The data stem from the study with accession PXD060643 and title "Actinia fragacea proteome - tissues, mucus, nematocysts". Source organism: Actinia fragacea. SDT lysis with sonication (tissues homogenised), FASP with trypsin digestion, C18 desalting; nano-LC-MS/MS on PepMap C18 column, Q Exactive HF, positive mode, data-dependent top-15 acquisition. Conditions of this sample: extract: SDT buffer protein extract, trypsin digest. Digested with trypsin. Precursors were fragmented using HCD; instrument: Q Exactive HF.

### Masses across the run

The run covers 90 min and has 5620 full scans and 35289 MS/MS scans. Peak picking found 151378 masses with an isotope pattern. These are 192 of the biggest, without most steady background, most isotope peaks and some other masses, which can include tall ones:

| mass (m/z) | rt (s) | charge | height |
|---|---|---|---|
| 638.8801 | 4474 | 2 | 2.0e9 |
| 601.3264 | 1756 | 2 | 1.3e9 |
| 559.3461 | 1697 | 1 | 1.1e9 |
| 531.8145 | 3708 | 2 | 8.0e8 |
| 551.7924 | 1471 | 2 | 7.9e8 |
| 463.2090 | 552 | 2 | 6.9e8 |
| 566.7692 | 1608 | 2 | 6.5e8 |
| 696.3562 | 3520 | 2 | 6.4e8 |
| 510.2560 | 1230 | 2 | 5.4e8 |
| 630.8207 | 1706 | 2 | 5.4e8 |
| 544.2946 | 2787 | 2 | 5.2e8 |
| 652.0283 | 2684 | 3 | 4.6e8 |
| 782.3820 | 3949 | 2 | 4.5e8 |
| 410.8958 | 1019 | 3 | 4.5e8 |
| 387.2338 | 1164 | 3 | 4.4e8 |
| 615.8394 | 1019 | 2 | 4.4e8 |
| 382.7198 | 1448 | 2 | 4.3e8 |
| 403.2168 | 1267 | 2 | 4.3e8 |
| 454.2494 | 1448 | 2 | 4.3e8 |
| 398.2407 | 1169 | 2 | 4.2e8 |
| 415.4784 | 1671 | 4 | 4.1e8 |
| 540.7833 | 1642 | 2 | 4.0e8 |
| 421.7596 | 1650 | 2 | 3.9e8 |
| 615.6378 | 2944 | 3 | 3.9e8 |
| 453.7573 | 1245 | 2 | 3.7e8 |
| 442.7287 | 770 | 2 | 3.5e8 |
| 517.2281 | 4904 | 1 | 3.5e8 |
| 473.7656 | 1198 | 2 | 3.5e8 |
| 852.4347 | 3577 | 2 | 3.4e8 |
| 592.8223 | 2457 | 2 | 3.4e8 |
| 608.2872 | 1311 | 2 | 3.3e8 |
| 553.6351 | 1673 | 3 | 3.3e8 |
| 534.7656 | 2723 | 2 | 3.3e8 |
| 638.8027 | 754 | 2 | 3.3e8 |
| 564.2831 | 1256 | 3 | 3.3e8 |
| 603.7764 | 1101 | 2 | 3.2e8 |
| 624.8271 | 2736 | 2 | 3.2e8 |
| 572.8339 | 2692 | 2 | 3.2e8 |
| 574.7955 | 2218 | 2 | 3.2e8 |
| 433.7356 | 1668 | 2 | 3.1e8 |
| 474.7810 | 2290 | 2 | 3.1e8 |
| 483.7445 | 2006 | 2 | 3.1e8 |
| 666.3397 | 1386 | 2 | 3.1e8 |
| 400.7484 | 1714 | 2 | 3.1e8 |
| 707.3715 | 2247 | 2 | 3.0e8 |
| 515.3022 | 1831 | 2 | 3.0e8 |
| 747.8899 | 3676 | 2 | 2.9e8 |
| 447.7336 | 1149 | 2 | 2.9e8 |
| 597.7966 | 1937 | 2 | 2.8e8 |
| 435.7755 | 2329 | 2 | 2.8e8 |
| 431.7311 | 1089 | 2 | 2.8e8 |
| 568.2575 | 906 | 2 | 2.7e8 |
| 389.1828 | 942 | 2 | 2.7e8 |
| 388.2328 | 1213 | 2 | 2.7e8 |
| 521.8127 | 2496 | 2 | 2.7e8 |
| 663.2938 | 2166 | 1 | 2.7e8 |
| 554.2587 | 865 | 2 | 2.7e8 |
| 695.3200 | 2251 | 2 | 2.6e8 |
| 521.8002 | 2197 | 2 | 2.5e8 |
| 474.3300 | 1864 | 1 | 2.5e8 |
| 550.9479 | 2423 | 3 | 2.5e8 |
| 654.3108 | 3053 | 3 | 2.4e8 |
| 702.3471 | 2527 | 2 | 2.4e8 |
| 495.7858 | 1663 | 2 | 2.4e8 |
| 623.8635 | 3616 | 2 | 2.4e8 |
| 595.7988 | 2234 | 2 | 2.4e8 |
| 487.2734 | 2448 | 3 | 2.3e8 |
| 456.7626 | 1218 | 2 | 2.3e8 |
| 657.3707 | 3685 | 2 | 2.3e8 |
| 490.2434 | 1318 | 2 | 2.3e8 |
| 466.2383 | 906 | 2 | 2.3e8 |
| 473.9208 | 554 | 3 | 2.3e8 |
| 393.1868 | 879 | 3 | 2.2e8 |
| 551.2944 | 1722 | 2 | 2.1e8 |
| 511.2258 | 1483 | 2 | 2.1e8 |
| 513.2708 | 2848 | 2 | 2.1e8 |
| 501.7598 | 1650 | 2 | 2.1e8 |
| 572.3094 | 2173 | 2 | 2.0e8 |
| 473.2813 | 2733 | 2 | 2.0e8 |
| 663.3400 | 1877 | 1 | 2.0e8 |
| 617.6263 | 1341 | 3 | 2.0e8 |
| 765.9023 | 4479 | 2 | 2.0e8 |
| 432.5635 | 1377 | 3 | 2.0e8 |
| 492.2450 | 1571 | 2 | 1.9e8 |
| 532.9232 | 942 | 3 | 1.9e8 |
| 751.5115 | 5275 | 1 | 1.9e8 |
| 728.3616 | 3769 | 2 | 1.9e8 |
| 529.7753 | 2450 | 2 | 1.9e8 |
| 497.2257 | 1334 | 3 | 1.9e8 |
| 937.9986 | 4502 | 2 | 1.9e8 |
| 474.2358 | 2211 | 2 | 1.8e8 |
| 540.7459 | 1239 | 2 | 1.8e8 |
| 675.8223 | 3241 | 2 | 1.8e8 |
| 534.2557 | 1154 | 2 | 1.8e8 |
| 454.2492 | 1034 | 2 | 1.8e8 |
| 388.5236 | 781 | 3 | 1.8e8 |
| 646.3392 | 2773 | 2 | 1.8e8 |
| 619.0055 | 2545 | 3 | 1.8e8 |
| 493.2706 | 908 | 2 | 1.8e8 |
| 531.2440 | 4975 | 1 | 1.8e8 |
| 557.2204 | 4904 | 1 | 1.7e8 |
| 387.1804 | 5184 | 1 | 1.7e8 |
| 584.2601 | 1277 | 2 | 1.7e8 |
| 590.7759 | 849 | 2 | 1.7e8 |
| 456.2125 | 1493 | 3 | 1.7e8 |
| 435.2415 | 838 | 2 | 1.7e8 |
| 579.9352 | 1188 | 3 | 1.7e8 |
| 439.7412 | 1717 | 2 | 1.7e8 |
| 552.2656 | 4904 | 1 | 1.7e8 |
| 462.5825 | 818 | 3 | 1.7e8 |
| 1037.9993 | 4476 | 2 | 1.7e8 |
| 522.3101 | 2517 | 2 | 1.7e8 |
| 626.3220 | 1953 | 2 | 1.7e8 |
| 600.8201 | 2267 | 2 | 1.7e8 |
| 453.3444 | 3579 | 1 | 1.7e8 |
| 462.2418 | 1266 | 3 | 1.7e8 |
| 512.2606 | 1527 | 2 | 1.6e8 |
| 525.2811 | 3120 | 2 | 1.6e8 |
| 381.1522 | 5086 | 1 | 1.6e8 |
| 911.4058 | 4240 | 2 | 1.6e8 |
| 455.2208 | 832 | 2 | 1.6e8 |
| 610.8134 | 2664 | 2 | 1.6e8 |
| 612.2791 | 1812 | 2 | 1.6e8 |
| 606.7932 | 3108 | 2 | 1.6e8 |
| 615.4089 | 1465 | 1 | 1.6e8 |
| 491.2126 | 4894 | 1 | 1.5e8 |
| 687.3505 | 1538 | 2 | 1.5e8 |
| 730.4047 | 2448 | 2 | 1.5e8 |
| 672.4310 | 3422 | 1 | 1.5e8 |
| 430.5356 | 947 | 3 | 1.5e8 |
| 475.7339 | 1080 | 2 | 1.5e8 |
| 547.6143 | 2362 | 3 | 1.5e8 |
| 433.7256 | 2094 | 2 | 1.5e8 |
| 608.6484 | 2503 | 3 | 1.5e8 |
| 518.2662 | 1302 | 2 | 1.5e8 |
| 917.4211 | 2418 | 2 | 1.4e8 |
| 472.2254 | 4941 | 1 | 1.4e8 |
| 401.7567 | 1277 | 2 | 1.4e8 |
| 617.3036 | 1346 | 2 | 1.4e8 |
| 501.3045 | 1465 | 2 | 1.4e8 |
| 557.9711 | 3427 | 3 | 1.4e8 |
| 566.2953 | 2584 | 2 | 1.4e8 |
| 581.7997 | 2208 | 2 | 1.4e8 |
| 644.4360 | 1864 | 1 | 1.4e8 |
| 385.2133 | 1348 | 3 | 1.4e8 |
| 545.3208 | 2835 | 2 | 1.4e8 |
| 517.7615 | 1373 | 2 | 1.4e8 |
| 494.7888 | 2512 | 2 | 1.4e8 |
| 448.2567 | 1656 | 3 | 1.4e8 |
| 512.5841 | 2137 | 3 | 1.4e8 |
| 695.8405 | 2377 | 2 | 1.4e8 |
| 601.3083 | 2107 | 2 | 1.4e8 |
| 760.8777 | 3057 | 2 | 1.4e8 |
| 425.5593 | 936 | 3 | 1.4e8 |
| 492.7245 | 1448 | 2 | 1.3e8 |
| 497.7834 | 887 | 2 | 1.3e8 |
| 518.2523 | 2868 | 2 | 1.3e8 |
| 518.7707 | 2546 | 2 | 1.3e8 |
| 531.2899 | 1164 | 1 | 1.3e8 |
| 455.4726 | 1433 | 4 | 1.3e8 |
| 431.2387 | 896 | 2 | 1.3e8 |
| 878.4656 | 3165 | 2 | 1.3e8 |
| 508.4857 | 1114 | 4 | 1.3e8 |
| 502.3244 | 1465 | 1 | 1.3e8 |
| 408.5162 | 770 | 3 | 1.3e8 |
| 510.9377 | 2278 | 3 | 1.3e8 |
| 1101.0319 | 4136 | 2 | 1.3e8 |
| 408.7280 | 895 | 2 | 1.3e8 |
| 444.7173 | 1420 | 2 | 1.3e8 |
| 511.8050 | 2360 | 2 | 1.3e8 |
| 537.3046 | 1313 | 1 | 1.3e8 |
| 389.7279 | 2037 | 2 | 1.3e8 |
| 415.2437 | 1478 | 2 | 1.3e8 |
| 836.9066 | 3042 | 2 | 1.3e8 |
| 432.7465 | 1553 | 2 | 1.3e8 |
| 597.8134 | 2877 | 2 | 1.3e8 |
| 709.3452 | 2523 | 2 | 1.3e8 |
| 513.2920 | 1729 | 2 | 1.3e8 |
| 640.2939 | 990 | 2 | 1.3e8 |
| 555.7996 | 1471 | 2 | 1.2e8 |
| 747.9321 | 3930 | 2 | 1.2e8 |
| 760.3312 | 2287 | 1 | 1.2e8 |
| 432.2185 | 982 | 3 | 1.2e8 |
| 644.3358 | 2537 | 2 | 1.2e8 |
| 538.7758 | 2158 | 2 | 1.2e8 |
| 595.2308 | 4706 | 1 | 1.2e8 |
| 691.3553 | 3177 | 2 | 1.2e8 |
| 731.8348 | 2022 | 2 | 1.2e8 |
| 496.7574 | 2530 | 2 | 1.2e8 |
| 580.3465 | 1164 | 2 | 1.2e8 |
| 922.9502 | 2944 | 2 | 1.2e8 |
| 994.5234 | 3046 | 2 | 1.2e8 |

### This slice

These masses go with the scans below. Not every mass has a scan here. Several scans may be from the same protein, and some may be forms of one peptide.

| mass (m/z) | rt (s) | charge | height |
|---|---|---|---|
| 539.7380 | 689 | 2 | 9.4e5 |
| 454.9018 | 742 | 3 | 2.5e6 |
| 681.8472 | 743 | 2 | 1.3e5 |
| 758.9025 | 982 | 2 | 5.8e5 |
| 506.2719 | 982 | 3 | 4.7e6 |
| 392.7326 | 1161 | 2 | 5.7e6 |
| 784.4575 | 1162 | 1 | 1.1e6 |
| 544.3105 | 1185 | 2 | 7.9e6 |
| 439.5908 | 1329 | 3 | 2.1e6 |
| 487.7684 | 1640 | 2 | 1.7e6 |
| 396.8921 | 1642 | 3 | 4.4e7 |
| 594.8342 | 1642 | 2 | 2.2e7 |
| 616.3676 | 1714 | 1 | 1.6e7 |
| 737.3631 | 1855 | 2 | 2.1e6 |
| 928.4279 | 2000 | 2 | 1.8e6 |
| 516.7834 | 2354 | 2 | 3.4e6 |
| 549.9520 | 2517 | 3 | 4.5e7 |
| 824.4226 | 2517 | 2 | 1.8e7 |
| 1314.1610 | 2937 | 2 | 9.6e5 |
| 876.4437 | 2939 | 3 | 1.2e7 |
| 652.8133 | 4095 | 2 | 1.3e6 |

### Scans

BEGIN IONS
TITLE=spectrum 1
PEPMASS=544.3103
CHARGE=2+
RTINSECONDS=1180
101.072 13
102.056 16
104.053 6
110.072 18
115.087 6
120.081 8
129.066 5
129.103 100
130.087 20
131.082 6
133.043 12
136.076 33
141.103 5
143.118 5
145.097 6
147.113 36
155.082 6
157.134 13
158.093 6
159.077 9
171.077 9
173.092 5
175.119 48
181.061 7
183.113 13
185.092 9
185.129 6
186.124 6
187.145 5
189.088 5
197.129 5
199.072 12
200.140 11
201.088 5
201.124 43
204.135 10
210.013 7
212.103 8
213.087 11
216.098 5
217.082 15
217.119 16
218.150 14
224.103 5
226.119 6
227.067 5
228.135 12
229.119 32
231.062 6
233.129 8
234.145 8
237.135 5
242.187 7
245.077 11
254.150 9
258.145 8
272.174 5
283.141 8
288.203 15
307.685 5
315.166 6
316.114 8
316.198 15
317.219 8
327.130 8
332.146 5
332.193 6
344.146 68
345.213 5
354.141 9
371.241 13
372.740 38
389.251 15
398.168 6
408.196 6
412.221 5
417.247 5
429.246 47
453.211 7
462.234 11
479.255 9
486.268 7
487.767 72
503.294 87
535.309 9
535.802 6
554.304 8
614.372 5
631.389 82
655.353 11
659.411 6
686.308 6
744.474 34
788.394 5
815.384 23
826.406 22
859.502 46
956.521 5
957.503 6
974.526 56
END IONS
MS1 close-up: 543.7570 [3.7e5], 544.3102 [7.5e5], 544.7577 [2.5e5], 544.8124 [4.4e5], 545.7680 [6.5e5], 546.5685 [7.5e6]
Matches:
#1 IDDLKNTIR	99%
From: Major antigen-like (LOC116302485, A0A6P8ILG1, Actinia tenebrosa)
Matched peaks:
503.294: y4
631.389: y5
487.767: y8++
344.146: b3
974.526: y8
175.119: y1
859.502: y7
201.124: a2
372.740: y6++
744.474: y6
229.119: b2
389.251: y3
288.203: y2
316.198: y5++
371.241: y3-H2O
535.309: precursor-H2O++
479.255: y8-NH3++
486.268: y4-NH3
242.187: LK internal
231.062: DD internal
957.503: y8-NH3
158.093: y1-NH3
535.802: precursor-NH3++
956.521: y8-H2O
216.098: NT internal
307.685: y5-NH3++

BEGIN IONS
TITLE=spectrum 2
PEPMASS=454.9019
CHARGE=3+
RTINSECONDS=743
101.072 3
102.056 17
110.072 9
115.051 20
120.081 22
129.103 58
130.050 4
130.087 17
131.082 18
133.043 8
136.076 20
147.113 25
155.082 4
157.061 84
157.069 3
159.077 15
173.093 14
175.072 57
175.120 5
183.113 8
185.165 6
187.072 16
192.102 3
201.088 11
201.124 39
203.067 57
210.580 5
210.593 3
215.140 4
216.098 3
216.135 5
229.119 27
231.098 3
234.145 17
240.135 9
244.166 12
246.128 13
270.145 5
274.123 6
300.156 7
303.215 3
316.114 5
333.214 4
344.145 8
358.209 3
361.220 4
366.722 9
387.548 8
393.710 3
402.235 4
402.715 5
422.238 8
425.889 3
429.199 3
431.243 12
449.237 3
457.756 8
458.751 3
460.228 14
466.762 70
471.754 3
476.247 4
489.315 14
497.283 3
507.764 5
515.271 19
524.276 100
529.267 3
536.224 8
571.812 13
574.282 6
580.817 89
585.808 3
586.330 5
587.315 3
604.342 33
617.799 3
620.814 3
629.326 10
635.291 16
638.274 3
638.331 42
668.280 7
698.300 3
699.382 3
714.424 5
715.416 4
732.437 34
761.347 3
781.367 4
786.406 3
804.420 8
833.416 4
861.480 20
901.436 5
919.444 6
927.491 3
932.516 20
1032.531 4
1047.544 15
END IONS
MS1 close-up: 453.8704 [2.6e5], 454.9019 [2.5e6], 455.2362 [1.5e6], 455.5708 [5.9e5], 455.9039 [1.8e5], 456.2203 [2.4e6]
Matches:
#1 SDLDAEKDRVSK	99%
From: Major antigen-like (LOC116302485, A0A6P8ILG1, Actinia tenebrosa)
Matched peaks:
524.276: y9++
580.817: y10++
466.762: y8++
129.103: y1-H2O
203.067: b2
175.072: a2
638.331: y11++
201.124: DL-CO internal
732.437: y6
604.342: y5
229.119: DL internal
147.113: y1
861.480: y7
932.516: y8
515.271: y9-H2O++
102.056: immonium E
130.087: y1-NH3
234.145: y2
187.072: DA internal
159.077: DA-CO internal
1047.544: y9
173.093: AE-CO internal
489.315: y4
571.812: y10-H2O++
431.243: y7++
201.088: AE internal
629.326: y11-H2O++
366.722: y6++
422.238: y7-H2O++
344.145: DLD internal
387.548: y10+++
457.756: y8-H2O++
300.156: LDA internal
316.114: DAE internal
216.135: y2-H2O
714.424: y6-H2O
586.330: y5-H2O
333.214: y3
715.416: y6-NH3
358.209: y6-NH3++
425.889: y11+++
587.315: y5-NH3
429.199: LDAE internal

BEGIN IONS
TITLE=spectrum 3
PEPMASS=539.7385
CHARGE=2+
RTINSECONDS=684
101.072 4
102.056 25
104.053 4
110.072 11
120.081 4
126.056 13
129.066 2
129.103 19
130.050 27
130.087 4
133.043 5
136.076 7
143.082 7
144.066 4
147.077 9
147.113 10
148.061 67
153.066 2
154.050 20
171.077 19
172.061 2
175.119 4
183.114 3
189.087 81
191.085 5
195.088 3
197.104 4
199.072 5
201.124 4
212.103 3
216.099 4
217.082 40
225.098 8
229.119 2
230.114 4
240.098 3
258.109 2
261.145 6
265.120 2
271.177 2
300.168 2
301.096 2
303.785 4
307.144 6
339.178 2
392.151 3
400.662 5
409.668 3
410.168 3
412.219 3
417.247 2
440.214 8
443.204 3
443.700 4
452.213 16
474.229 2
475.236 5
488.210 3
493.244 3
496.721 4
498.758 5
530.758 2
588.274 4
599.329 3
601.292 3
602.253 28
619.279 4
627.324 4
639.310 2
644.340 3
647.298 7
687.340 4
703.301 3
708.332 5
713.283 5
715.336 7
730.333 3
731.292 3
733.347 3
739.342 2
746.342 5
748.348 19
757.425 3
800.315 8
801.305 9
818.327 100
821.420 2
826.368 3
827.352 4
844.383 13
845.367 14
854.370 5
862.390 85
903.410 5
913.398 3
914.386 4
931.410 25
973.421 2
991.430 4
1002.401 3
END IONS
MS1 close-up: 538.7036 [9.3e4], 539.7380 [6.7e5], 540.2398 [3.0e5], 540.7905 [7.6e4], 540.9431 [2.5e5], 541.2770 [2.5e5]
Matches:
#1 SENTRDDLE	99%
From: Major antigen-like (LOC116302485, A0A6P8ILG1, Actinia tenebrosa)
Matched peaks:
818.327: b7
862.390: y7
189.087: a2
148.061: y1
217.082: b2
130.050: y1-H2O
102.056: immonium E
931.410: b8
748.348: y6
845.367: y7-NH3
844.383: y7-H2O
801.305: b7-NH3
800.315: b7-H2O
647.298: y5
261.145: y2
400.662: b7-H2O++
199.072: b2-H2O
201.124: DL-CO internal
216.099: NT internal
991.430: y8
914.386: b8-NH3
588.274: b5
488.210: TRDD internal
410.168: b7++ isotope
913.398: b8-H2O
730.333: y6-H2O
409.668: b7++
703.301: b6
229.119: DL internal
973.421: y8-H2O

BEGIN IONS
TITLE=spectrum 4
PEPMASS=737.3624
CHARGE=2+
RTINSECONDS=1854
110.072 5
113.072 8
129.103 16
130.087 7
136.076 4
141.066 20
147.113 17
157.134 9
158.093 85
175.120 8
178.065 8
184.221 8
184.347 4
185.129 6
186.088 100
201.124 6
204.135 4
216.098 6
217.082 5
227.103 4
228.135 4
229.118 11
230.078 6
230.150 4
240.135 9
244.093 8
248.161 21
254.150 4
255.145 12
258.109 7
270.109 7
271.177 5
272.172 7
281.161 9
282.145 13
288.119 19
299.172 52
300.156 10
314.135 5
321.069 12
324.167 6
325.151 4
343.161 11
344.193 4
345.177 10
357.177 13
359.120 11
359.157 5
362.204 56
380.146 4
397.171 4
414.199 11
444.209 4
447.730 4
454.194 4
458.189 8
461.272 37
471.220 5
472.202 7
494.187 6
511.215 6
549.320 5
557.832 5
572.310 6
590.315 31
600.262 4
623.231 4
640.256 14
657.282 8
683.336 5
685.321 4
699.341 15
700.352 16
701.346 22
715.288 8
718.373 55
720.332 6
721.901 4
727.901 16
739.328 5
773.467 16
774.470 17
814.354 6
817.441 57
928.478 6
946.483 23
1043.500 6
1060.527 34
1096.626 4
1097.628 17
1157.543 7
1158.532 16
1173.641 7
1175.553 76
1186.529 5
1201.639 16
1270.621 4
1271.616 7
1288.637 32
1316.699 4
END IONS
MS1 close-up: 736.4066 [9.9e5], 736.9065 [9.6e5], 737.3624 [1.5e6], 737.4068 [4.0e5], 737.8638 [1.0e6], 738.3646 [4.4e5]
Matches:
#1 NALDNEVQEVNTK	99%
From: Major antigen-like (LOC116302485, A0A6P8ILG1, Actinia tenebrosa)
Matched peaks:
186.088: b2
158.093: a2
1175.553: y10
817.441: y7
362.204: y3
718.373: y6
299.172: b3
461.272: y4
1060.527: y9
1288.637: y11
590.315: y5
946.483: y8
701.346: y6-NH3
248.161: y2
147.113: y1
129.103: y1-H2O
1158.532: y10-NH3
640.256: b6-NH3
282.145: b3-NH3
357.177: EVQ internal
359.120: DNE internal
343.161: LDN internal
414.199: b4
229.118: LD internal
345.177: y3-NH3
300.156: ALD internal
157.134: AL-CO internal
281.161: b3-H2O
657.282: b6
244.093: NE internal
458.189: DNEV internal
130.087: y1-NH3
1157.543: y10-H2O
1271.616: y11-NH3
472.202: LDNE internal
258.109: QE internal
185.129: AL internal
928.478: y8-H2O
572.310: y5-H2O
511.215: b5-NH3
1043.500: y9-NH3
230.078: DN internal
201.124: LD-CO internal
216.098: NT internal
471.220: NEVQ internal
271.177: a3
739.328: b7-NH3
397.171: b4-NH3
1270.621: y11-H2O
230.150: y2-H2O
344.193: y3-H2O
228.135: VQ internal
444.209: EVNT internal

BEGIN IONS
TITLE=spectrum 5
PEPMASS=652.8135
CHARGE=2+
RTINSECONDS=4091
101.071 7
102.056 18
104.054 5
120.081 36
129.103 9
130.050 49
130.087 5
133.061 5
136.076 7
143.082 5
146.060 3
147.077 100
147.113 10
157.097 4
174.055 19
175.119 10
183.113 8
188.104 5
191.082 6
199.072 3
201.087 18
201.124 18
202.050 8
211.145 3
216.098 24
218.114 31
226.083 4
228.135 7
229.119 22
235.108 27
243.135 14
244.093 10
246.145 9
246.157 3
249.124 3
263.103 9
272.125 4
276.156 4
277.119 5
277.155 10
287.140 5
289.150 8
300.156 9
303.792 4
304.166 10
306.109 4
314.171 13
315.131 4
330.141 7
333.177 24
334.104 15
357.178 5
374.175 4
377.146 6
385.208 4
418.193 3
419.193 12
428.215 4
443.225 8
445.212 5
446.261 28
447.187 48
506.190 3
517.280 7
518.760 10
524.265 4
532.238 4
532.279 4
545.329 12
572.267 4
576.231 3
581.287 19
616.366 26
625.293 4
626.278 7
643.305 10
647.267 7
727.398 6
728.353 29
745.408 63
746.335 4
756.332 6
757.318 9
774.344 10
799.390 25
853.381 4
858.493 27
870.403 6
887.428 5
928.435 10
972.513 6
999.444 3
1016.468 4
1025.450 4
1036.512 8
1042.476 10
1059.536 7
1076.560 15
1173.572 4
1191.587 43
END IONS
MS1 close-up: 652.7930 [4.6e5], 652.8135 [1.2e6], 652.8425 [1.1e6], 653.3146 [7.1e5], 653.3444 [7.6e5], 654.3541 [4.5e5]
Matches:
#1 NTNLEAMLEAAQ	99%
From: Major antigen-like (LOC116302485, A0A6P8ILG1, Actinia tenebrosa)
Matched peaks:
147.077: y1
130.050: y1-NH3
218.114: y2
216.098: b2
102.056: immonium E
201.087: y2-NH3
314.171: LEA internal
643.305: b6
774.344: b7
757.318: b7-NH3
443.225: b4
289.150: y3
626.278: b6-NH3
330.141: b3
101.071: immonium Q
870.403: b8-NH3
756.332: b7-H2O
188.104: a2
445.212: LEAM internal
104.054: immonium M
357.178: NLE internal
887.428: b8
272.125: y3-NH3
374.175: MLE internal
572.267: b5
625.293: b6-H2O
1016.468: b9
385.208: LEAA internal
428.215: NLEA internal
999.444: b9-NH3
418.193: y4
199.072: b2-NH3

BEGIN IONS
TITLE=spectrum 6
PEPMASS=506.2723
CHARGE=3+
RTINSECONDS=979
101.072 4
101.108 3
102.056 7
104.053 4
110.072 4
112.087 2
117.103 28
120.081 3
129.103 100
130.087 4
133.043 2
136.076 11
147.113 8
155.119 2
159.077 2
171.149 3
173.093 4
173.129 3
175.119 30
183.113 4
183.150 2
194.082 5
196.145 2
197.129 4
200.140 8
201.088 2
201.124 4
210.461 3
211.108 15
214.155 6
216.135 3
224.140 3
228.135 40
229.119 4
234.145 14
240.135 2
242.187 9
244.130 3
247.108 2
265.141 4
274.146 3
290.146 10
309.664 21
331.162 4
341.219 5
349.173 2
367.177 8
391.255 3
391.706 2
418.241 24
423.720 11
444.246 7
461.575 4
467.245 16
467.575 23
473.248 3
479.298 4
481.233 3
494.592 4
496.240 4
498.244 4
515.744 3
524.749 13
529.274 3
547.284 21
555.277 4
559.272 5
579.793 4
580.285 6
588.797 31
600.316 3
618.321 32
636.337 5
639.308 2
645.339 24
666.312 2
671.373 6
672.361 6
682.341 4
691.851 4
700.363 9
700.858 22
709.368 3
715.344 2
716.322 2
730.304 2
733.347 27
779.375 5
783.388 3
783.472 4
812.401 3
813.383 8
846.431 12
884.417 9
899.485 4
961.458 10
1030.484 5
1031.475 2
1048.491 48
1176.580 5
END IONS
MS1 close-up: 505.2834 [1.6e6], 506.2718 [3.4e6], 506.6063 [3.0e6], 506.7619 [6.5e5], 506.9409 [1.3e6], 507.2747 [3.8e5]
Matches:
#1 VQLKSDLDAEKDR	99%
From: Major antigen-like (LOC116302485, A0A6P8ILG1, Actinia tenebrosa)
Matched peaks:
1048.491: y9
228.135: b2
618.321: y5
588.797: y10++
175.119: y1
733.347: y6
418.241: y3
645.339: y11++
700.858: y12-NH3++
547.284: y4
309.664: y5++
211.108: b2-NH3
524.749: y9++
846.431: y7
423.720: y7++
290.146: y2
961.458: y8
242.187: LK internal
700.363: y12-H2O++
367.177: y6++
200.140: a2
102.056: immonium E
444.246: LKSD internal
671.373: b6
580.285: y10-NH3++
636.337: y11-H2O++
1030.484: y9-H2O
1176.580: y10
341.219: b3
265.141: y4-H2O++
899.485: b8
579.793: y10-H2O++
201.124: DL-CO internal
173.093: AE-CO internal
229.119: DL internal
331.162: KSD internal
101.072: immonium Q
709.368: y12++
473.248: y12+++
274.146: y4++
529.274: y4-H2O
600.316: y5-H2O
101.108: immonium K
216.135: KS internal
481.233: y8++
244.130: KD internal
515.744: y9-H2O++
716.322: y6-NH3
201.088: AE internal
715.344: y6-H2O
112.087: immonium R-NH3

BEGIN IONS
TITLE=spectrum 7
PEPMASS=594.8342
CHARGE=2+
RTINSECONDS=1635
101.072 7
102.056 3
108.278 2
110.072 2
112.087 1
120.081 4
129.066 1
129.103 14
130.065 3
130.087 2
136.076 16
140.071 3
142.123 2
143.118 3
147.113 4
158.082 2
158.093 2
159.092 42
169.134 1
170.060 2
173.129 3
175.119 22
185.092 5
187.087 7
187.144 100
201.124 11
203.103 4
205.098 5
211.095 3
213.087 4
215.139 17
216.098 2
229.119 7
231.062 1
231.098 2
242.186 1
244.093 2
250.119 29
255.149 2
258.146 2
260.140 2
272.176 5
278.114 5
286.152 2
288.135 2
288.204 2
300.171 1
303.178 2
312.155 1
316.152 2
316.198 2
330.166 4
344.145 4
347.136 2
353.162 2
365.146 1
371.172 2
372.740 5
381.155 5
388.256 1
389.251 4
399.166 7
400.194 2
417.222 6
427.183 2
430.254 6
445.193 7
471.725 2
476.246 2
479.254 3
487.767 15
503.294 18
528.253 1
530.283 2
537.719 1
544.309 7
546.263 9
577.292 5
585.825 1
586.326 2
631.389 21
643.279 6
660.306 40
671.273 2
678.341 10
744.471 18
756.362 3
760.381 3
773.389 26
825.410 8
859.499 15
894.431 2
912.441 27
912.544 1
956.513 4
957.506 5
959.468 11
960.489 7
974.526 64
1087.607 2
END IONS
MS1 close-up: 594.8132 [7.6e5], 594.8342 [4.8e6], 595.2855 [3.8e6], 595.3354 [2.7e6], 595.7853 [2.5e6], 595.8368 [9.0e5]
Against scan 1, the neutral mass is about 101.05 Da heavier. Shared peaks include that scan's y4, y5, y5++, y6, y6++, y7, y8 and y8++. Moved by the same mass: that scan's b2 to 330.166 (b3 here), b3 to 445.193 (b4 here).
Matches:
#1 TIDDLKNTIR	99%
From: Major antigen-like (LOC116302485, A0A6P8ILG1, Actinia tenebrosa)
Matched peaks:
187.144: a2
974.526: y8
175.119: y1
631.389: y5
503.294: y4
744.471: y6
215.139: b2
487.767: y8++
859.499: y7
201.124: ID-CO internal
544.309: y9++
445.193: b4
229.119: ID internal
430.254: y7++
957.506: y8-NH3
372.740: y6++
389.251: y3
956.513: y8-H2O
330.166: b3
344.145: IDD internal
479.254: y8-NH3++
1087.607: y9
216.098: NT internal
158.093: y1-NH3
427.183: b4-H2O
586.326: precursor-H2O++ isotope
288.204: y2
316.198: y5++
312.155: b3-H2O
585.825: precursor-H2O++
112.087: immonium R-NH3
242.186: LK internal
231.062: DD internal
Probable co-eluting peptide: ETWLNENQR (2+), giving b2 231.098, y2 303.178, y3 417.222, y4 546.263, y5 660.306, y6 773.389, y7 959.468

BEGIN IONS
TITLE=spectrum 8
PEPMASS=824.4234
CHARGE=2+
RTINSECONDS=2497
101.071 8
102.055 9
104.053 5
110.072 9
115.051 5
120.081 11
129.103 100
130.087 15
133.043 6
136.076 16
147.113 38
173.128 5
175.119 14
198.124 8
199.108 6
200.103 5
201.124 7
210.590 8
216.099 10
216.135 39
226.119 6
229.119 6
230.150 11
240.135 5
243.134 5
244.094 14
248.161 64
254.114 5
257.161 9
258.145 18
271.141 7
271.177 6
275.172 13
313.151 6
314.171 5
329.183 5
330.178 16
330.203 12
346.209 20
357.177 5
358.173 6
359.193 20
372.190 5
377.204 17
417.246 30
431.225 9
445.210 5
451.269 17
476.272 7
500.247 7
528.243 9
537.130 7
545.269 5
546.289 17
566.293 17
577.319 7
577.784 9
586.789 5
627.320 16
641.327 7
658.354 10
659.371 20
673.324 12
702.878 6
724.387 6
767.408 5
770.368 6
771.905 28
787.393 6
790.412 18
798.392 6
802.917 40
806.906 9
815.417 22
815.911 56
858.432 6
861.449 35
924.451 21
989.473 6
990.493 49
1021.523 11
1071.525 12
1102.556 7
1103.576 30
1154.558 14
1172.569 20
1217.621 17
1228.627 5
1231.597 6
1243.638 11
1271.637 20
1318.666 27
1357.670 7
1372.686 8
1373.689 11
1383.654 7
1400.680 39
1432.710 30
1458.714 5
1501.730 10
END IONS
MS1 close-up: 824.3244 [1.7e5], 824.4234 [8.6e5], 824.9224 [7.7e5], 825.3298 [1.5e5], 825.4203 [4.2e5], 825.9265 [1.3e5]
Matches:
#1 SKNTNLEAMLEAAQK	99%
From: Major antigen-like (LOC116302485, A0A6P8ILG1, Actinia tenebrosa)
Matched peaks:
129.103: y1-H2O
815.911: precursor-NH3++
990.493: y9
216.135: b2
147.113: y1
861.449: y8
1432.710: y13
417.246: y4
1103.576: y10
771.905: y14-H2O++
1318.666: y12
815.417: precursor-H2O++
659.371: y6
346.209: y3
790.412: y7
258.145: y2-NH3
1217.621: y11
546.289: y5
330.178: b3
130.087: y1-NH3
275.172: y2
216.099: NT internal
658.354: b6
1501.730: b14
257.161: y2-H2O
102.055: immonium E
431.225: b4
528.243: b5-NH3
101.071: immonium Q
198.124: b2-H2O
271.141: AAQ internal
1102.556: b10
641.327: b6-NH3
1231.597: b11
313.151: b3-NH3
199.108: b2-NH3
858.432: b8
989.473: b9
770.368: b7-NH3
787.393: b7
314.171: LEA internal
545.269: b5
445.210: LEAM internal
357.177: NLE internal
200.103: AQ internal
329.183: y3-NH3
104.053: immonium M
243.134: LE internal

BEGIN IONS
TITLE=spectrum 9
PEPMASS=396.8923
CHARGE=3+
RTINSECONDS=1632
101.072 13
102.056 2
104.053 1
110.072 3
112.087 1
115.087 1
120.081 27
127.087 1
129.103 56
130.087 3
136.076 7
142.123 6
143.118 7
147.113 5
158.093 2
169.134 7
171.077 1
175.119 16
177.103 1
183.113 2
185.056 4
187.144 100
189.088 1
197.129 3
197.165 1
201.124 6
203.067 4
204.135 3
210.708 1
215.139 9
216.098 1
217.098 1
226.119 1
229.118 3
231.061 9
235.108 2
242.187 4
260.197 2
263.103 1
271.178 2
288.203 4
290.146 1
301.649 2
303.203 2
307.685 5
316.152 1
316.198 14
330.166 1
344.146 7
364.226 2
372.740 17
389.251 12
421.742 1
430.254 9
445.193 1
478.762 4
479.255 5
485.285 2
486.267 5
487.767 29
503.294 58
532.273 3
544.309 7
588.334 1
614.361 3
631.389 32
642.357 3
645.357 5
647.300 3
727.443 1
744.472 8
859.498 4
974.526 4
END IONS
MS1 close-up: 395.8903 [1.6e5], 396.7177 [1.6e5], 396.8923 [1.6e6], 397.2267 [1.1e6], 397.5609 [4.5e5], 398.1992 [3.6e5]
Same neutral mass as scan 7, in a different charge state and at about the same time. The peaks in common include that scan's y5++, y6, y6++, y7, y7++, y8, y8++ and y9++.
Matches:
#1 TIDDLKNTIR	99%
From: Major antigen-like (LOC116302485, A0A6P8ILG1, Actinia tenebrosa)
Matched peaks:
187.144: a2
503.294: y4
631.389: y5
487.767: y8++
372.740: y6++
175.119: y1
316.198: y5++
389.251: y3
231.061: DD internal
215.139: b2
430.254: y7++
744.472: y6
344.146: IDD internal
544.309: y9++
201.124: ID-CO internal
479.255: y8-NH3++
486.267: y4-NH3
307.685: y5-NH3++
974.526: y8
203.067: DD-CO internal
242.187: LK internal
288.203: y2
859.498: y7
478.762: y8-H2O++
614.361: y5-NH3
229.118: ID internal
197.129: b2-H2O
485.285: y4-H2O
364.226: y6-NH3++
158.093: y1-NH3
271.178: y2-NH3
112.087: immonium R-NH3
421.742: y7-NH3++
445.193: b4
216.098: NT internal
330.166: b3
727.443: y6-NH3

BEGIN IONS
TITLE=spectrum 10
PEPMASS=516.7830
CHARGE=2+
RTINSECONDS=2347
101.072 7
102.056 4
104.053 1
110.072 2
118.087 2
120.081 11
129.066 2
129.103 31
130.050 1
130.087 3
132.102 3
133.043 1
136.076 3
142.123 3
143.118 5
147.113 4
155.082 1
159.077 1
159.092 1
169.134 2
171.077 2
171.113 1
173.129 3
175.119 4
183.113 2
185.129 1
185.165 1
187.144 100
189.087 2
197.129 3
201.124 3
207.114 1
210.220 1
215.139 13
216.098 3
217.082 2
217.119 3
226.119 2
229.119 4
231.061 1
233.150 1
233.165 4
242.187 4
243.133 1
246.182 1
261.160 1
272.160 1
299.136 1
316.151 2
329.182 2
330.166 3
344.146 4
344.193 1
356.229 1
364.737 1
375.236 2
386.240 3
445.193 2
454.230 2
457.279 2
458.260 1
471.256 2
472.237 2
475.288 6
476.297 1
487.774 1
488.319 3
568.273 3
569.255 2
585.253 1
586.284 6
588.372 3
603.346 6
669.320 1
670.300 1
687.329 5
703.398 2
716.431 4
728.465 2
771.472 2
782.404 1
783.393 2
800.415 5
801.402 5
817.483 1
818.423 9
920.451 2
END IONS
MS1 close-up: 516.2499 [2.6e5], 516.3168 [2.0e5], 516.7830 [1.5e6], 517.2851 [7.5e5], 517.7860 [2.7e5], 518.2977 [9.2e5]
Against scan 7, the neutral mass is about 156.10 Da lighter. The peaks in common include that scan's b2, b3 and b4. Moved by the same mass: that scan's y2 to 132.102 (y1 here), y3 to 233.150 (y2 here), y5 to 475.288 (y4 here), y6 to 588.372 (y5 here), y7 to 703.398 (y6 here).
Matches:
#1 TIDDLKNTI	99%
From: Major antigen-like (LOC116302485, A0A6P8ILG1, Actinia tenebrosa)
Matched peaks:
187.144: a2
215.139: b2
818.423: y7
475.288: y4
801.402: y7-NH3
800.415: b7
229.119: ID internal
242.187: LK internal
344.146: IDD internal
132.102: y1
588.372: y5
216.098: NT internal
201.124: ID-CO internal
330.166: b3
197.129: b2-H2O
472.237: DDLK internal
329.182: y3-H2O
445.193: b4
457.279: y4-H2O
471.256: DLKN internal
703.398: y6
783.393: b7-NH3
233.150: y2
231.061: DD internal
458.260: y4-NH3
344.193: KNT internal
782.404: b7-H2O
356.229: LKN internal

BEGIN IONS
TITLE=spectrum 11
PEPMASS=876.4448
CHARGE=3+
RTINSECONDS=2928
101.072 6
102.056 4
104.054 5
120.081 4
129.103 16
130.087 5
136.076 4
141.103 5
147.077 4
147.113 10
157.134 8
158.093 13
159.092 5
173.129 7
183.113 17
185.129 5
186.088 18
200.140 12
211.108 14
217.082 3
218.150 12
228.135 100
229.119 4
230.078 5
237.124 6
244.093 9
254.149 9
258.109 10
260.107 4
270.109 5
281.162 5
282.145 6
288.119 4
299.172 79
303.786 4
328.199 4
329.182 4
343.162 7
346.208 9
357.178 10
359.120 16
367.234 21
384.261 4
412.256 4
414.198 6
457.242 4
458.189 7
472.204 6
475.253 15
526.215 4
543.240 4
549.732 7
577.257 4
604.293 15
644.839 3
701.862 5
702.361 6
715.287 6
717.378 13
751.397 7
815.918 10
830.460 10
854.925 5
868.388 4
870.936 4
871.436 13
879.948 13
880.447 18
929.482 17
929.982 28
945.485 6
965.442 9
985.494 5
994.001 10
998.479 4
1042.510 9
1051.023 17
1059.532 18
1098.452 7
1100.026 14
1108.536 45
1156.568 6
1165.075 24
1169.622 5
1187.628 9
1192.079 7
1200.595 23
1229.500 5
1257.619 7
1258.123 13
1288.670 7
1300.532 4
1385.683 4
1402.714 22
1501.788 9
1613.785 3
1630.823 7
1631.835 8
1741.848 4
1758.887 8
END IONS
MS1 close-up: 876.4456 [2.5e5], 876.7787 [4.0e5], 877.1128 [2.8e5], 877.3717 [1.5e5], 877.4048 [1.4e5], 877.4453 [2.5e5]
Matches:
#1 INALDNEVQEVNTKNDILEEQAK	99%
From: Major antigen-like (LOC116302485, A0A6P8ILG1, Actinia tenebrosa)
Matched peaks:
228.135: b2
299.172: b3
1108.536: y19++
929.982: y16++ isotope
1165.075: y20++
1200.595: y21++
1402.714: y12
1059.532: y9
880.447: y15++ isotope
186.088: NA internal
929.482: y16++
1051.023: y18++
129.103: y1-H2O
359.120: DNE internal
604.293: y5
475.253: y4
1100.026: y19-NH3++
211.108: b2-NH3
158.093: NA-CO internal
717.378: y6
879.948: y15++
871.436: y15-NH3++
1258.123: y22++ isotope
200.140: a2
218.150: y2
147.113: y1
830.460: y7
357.178: EVQ internal
994.001: y17++
258.109: QE internal
815.918: y14++
1501.788: y13
1042.510: y9-NH3
346.208: y3
1187.628: y10
244.093: NE internal
1758.887: y15
1631.835: y14 isotope
157.134: AL-CO internal
751.397: y13++
1192.079: y21-NH3++
343.162: LDN internal
1257.619: y22++
1288.670: y11
1630.823: y14
458.189: DNEV internal
1156.568: y20-NH3++
472.204: LDNE internal
945.485: y8
101.072: immonium Q
702.361: y12++ isotope
414.198: NALD internal
282.145: b3-NH3
1169.622: y10-H2O
185.129: AL internal
130.087: y1-NH3
281.162: b3-H2O
230.078: DN internal
985.494: y17-NH3++
701.862: y12++
870.936: y15-H2O++
457.242: y4-H2O
1385.683: y12-NH3
229.119: LD internal
1741.848: y15-NH3
384.261: a4
328.199: y3-H2O
412.256: b4
329.182: y3-NH3
102.056: immonium E
644.839: y11++

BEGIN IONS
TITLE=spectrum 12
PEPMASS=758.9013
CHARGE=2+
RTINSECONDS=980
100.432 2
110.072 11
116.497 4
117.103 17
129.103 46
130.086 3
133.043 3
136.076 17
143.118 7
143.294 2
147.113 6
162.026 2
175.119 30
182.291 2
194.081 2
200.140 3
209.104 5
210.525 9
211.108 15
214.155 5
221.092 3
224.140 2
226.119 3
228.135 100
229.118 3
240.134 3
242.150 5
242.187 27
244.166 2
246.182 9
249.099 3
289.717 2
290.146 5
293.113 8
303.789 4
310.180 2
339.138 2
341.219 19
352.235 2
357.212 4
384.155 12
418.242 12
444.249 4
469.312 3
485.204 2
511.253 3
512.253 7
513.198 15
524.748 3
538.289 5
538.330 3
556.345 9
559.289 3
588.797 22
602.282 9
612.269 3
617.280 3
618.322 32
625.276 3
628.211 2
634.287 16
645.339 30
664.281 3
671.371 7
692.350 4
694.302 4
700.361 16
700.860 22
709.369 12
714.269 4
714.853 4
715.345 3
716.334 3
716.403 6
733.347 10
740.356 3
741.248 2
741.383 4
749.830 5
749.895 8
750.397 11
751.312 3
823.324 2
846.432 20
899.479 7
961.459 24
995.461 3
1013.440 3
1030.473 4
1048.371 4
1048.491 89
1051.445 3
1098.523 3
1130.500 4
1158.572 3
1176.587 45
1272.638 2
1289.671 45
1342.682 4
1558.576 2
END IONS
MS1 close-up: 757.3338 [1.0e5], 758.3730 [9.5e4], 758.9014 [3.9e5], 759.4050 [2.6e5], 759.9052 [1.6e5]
The same neutral mass as scan 6, in a different charge state and at about the same time. Shared peaks include scan 6's y7, y8, y9, y9++, y10, y10++, y11++ and y12++.
Matches:
#1 VQLKSDLDAEKDR	99%
From: Major antigen-like (LOC116302485, A0A6P8ILG1, Actinia tenebrosa)
Matched peaks:
228.135: b2
1048.491: y9
1289.671: y11
1176.587: y10
618.322: y5
645.339: y11++
175.119: y1
242.187: LK internal
961.459: y8
588.797: y10++
700.860: y12-NH3++
846.432: y7
341.219: b3
700.361: y12-H2O++
211.108: b2-NH3
418.242: y3
709.369: y12++
750.397: precursor-H2O++ isotope
733.347: y6
556.345: b5
749.895: precursor-H2O++
671.371: b6
899.479: b8
242.150: QL internal
214.155: QL-CO internal
290.146: y2
1342.682: b12
444.249: LKSD internal
1030.473: y9-H2O
200.140: a2
469.312: b4
524.748: y9++
1158.572: y10-H2O
538.330: b5-H2O
229.118: DL internal
1272.638: y11-NH3

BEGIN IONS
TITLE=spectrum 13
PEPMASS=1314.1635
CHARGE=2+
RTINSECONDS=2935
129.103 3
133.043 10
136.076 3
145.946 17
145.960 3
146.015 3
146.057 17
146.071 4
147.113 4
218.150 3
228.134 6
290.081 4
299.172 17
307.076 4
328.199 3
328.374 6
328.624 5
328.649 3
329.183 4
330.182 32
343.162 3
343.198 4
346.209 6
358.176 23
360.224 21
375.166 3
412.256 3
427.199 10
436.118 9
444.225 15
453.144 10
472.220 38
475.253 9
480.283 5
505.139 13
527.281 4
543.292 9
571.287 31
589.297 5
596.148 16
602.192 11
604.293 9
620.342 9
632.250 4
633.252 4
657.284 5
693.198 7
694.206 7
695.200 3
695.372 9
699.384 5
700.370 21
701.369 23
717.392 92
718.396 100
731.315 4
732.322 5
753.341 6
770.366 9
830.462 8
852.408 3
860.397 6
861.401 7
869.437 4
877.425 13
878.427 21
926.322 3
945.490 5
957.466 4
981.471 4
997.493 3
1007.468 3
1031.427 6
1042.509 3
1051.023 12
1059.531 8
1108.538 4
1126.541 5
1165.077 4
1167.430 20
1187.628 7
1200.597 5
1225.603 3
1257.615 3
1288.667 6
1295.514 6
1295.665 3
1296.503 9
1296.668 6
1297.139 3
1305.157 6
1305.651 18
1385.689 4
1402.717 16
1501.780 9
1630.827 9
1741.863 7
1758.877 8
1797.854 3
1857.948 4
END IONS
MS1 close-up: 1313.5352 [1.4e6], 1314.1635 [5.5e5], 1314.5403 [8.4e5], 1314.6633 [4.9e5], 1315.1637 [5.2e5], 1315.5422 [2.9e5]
The same neutral mass as scan 11, at another charge and at about the same time. Recurring here: scan 11's y13, y14, y15, y18++, y19++, y20++, y21++ and y22++.
Matches:
#1 INALDNEVQEVNTKNDILEEQAK	99%
From: Major antigen-like (LOC116302485, A0A6P8ILG1, Actinia tenebrosa)
Matched peaks:
1305.651: precursor-NH3++
299.172: b3
1402.717: y12
1051.023: y18++
475.253: y4
604.293: y5
770.366: b7
1630.827: y14
1501.780: y13
830.462: y7
1059.531: y9
1758.877: y15
1741.863: y15-NH3
1187.628: y10
346.209: y3
1305.157: precursor-H2O++
228.134: b2
753.341: b7-NH3
1288.667: y11
1200.597: y21++
945.490: y8
1126.541: b10
1857.948: y16
1108.538: y19++
147.113: y1
869.437: b8
329.183: y3-NH3
1165.077: y20++
527.281: b5
1385.689: y12-NH3
852.408: b8-NH3
328.199: y3-H2O
1042.509: y9-NH3
129.103: y1-H2O
997.493: b9
1257.615: y22++
218.150: y2
1797.854: b16
1225.603: b11
412.256: b4
343.162: LDN internal

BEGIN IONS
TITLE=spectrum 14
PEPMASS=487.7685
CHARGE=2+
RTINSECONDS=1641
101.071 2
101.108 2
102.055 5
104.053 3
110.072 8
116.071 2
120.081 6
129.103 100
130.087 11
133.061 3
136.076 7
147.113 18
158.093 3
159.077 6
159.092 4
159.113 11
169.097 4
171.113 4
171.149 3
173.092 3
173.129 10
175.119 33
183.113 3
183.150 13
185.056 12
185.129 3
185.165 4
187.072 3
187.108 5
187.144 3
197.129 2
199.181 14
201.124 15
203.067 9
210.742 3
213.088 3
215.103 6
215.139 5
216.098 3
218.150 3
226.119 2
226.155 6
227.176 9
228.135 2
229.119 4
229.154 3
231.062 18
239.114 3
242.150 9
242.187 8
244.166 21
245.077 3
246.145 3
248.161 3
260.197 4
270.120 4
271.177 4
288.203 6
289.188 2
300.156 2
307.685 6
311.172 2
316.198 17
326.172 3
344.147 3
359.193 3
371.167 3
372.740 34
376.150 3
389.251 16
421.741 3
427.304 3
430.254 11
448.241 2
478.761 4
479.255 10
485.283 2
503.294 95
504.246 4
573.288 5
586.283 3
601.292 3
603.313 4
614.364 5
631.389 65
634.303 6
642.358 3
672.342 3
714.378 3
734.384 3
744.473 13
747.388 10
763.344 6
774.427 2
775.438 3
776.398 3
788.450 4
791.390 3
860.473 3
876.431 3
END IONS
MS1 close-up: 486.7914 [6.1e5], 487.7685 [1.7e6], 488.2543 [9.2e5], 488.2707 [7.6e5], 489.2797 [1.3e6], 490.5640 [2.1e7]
Against scan 1, the neutral mass is about 113.08 Da lighter. Recurring here: scan 1's y1, y2, y3, y4, y5, y5++, y6 and y6++. Shifted by that mass: scan 1's b3 to 231.062 (b2 here).
Matches:
#1 DDLKNTIR	99%
From: Major antigen-like (LOC116302485, A0A6P8ILG1, Actinia tenebrosa)
Matched peaks:
503.294: y4
631.389: y5
372.740: y6++
175.119: y1
231.062: b2
316.198: y5++
389.251: y3
201.124: DL-CO internal
744.473: y6
430.254: y7++
479.255: precursor-NH3++
203.067: a2
242.187: LK internal
307.685: y5-NH3++
288.203: y2
215.139: TI internal
614.364: y5-NH3
478.761: precursor-H2O++
229.119: DL internal
271.177: y2-NH3
344.147: b3
216.098: NT internal
187.144: TI-CO internal
158.093: y1-NH3
421.741: y7-NH3++
586.283: b5
485.283: y4-H2O
101.108: immonium K
197.129: TI-H2O internal

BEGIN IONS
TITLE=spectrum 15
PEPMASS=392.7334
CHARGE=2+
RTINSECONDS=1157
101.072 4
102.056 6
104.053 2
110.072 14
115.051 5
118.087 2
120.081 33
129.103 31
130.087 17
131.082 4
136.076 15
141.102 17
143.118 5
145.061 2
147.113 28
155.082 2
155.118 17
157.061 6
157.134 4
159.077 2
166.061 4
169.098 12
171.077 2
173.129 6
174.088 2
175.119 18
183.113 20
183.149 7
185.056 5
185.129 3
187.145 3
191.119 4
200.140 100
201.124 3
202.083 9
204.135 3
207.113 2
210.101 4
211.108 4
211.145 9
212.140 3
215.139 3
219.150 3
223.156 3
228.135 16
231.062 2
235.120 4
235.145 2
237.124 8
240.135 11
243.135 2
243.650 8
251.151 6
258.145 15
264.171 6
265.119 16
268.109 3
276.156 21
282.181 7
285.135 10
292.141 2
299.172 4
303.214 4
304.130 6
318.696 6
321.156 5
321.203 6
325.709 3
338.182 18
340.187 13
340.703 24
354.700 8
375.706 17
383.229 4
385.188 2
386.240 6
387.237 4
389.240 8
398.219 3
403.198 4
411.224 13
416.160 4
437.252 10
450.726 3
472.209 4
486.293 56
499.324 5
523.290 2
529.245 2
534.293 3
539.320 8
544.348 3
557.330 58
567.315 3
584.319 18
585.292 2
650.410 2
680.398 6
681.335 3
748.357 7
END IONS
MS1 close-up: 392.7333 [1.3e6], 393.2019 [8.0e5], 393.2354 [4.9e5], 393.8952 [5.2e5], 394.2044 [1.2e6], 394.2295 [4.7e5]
Matches:
#1 NIAPLEK	98%
From: Major antigen-like (LOC116302485, A0A6P8ILG1, Actinia tenebrosa)
Matched peaks:
200.140: a2
557.330: y5
486.293: y4
129.103: y1-H2O
147.113: y1
276.156: y2
130.087: y1-NH3
228.135: b2
258.145: y2-H2O
340.187: PLE internal
411.224: APLE internal
539.320: y5-H2O
389.240: y3
243.650: y4++
282.181: IAP internal
102.056: immonium E
299.172: b3
211.108: b2-NH3

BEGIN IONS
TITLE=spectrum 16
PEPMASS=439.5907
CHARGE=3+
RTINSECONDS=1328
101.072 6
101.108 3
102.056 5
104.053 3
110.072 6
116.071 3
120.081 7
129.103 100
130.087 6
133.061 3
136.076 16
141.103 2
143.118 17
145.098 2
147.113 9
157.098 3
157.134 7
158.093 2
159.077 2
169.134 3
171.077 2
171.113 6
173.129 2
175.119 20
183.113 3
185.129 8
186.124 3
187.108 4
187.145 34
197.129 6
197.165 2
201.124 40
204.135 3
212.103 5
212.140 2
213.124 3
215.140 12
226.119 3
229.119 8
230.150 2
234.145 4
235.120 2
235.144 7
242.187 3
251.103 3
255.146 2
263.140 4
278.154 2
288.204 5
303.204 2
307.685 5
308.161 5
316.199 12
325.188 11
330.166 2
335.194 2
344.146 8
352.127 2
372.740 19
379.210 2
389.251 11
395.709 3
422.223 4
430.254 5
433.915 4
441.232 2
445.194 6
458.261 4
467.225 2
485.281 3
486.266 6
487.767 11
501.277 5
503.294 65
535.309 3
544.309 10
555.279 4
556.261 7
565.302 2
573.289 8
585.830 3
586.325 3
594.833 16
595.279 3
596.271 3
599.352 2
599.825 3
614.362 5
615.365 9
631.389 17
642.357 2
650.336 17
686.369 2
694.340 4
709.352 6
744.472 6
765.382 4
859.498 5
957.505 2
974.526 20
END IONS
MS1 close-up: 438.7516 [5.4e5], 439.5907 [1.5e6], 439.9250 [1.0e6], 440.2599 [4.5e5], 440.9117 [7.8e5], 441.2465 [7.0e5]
Against scan 9, the neutral mass is about 128.10 Da heavier. Recurring here: that scan's y5++, y6, y6++, y7, y7++, y8, y8++ and y9++. Moved by the same mass: that scan's b3 to 458.261 (b4 here), b4 to 573.289 (b5 here).
Matches:
#1 KTIDDLKNTIR	99%
From: Major antigen-like (LOC116302485, A0A6P8ILG1, Actinia tenebrosa)
Matched peaks:
503.294: y4
175.119: y1
974.526: y8
372.740: y6++
631.389: y5
594.833: y10++
316.199: y5++
389.251: y3
487.767: y8++
544.309: y9++
573.289: b5
344.146: IDD internal
556.261: b5-NH3
744.472: y6
445.194: TIDD internal
486.266: y4-NH3
614.362: y5-NH3
430.254: y7++
288.204: y2
859.498: y7
307.685: y5-NH3++
555.279: b5-H2O
433.915: precursor-NH3+++
458.261: b4
535.309: y9-H2O++
213.124: b2-NH3
586.325: y10-NH3++
585.830: y10-H2O++
101.108: a1
485.281: y4-H2O
186.124: y3-H2O++
957.505: y8-NH3
212.140: b2-H2O
158.093: y1-NH3
230.150: b2
441.232: b4-NH3
330.166: TID internal
686.369: b6

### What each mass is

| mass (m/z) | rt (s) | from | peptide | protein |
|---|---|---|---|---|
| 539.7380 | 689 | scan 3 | SENTRDDLE | Major antigen-like (A0A6P8ILG1) |
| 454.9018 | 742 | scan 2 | SDLDAEKDRVSK | Major antigen-like (A0A6P8ILG1) |
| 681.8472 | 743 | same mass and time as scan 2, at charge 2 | SDLDAEKDRVSK | Major antigen-like (A0A6P8ILG1) |
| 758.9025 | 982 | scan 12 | VQLKSDLDAEKDR | Major antigen-like (A0A6P8ILG1) |
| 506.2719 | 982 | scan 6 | VQLKSDLDAEKDR | Major antigen-like (A0A6P8ILG1) |
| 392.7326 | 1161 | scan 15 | NIAPLEK | Major antigen-like (A0A6P8ILG1) |
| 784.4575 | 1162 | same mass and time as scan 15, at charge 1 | NIAPLEK | Major antigen-like (A0A6P8ILG1) |
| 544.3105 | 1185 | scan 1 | IDDLKNTIR | Major antigen-like (A0A6P8ILG1) |
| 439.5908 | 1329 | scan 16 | KTIDDLKNTIR | Major antigen-like (A0A6P8ILG1) |
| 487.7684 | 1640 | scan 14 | DDLKNTIR | Major antigen-like (A0A6P8ILG1) |
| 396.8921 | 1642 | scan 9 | TIDDLKNTIR | Major antigen-like (A0A6P8ILG1) |
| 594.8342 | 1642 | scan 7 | TIDDLKNTIR | Major antigen-like (A0A6P8ILG1) |
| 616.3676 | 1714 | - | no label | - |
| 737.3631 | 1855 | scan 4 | NALDNEVQEVNTK | Major antigen-like (A0A6P8ILG1) |
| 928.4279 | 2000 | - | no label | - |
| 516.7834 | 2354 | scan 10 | TIDDLKNTI | Major antigen-like (A0A6P8ILG1) |
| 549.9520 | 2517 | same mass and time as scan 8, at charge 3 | SKNTNLEAMLEAAQK | Major antigen-like (A0A6P8ILG1) |
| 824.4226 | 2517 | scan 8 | SKNTNLEAMLEAAQK | Major antigen-like (A0A6P8ILG1) |
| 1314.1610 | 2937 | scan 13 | INALDNEVQEVNTKNDILEEQAK | Major antigen-like (A0A6P8ILG1) |
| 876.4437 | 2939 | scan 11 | INALDNEVQEVNTKNDILEEQAK | Major antigen-like (A0A6P8ILG1) |
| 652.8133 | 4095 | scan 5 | NTNLEAMLEAAQ | Major antigen-like (A0A6P8ILG1) |

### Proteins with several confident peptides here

- Scans 1, 2, 3, 4, 5, 6, 7, 8, 9, 10, 11, 12, 13, 14, 15 and 16: 13 peptides of Major antigen-like (LOC116302485, A0A6P8ILG1, Actinia tenebrosa). These scans cover residues 480-486, 498-506, 514-528, 531-546, 577-587 and 593-615 of its 2835 residues.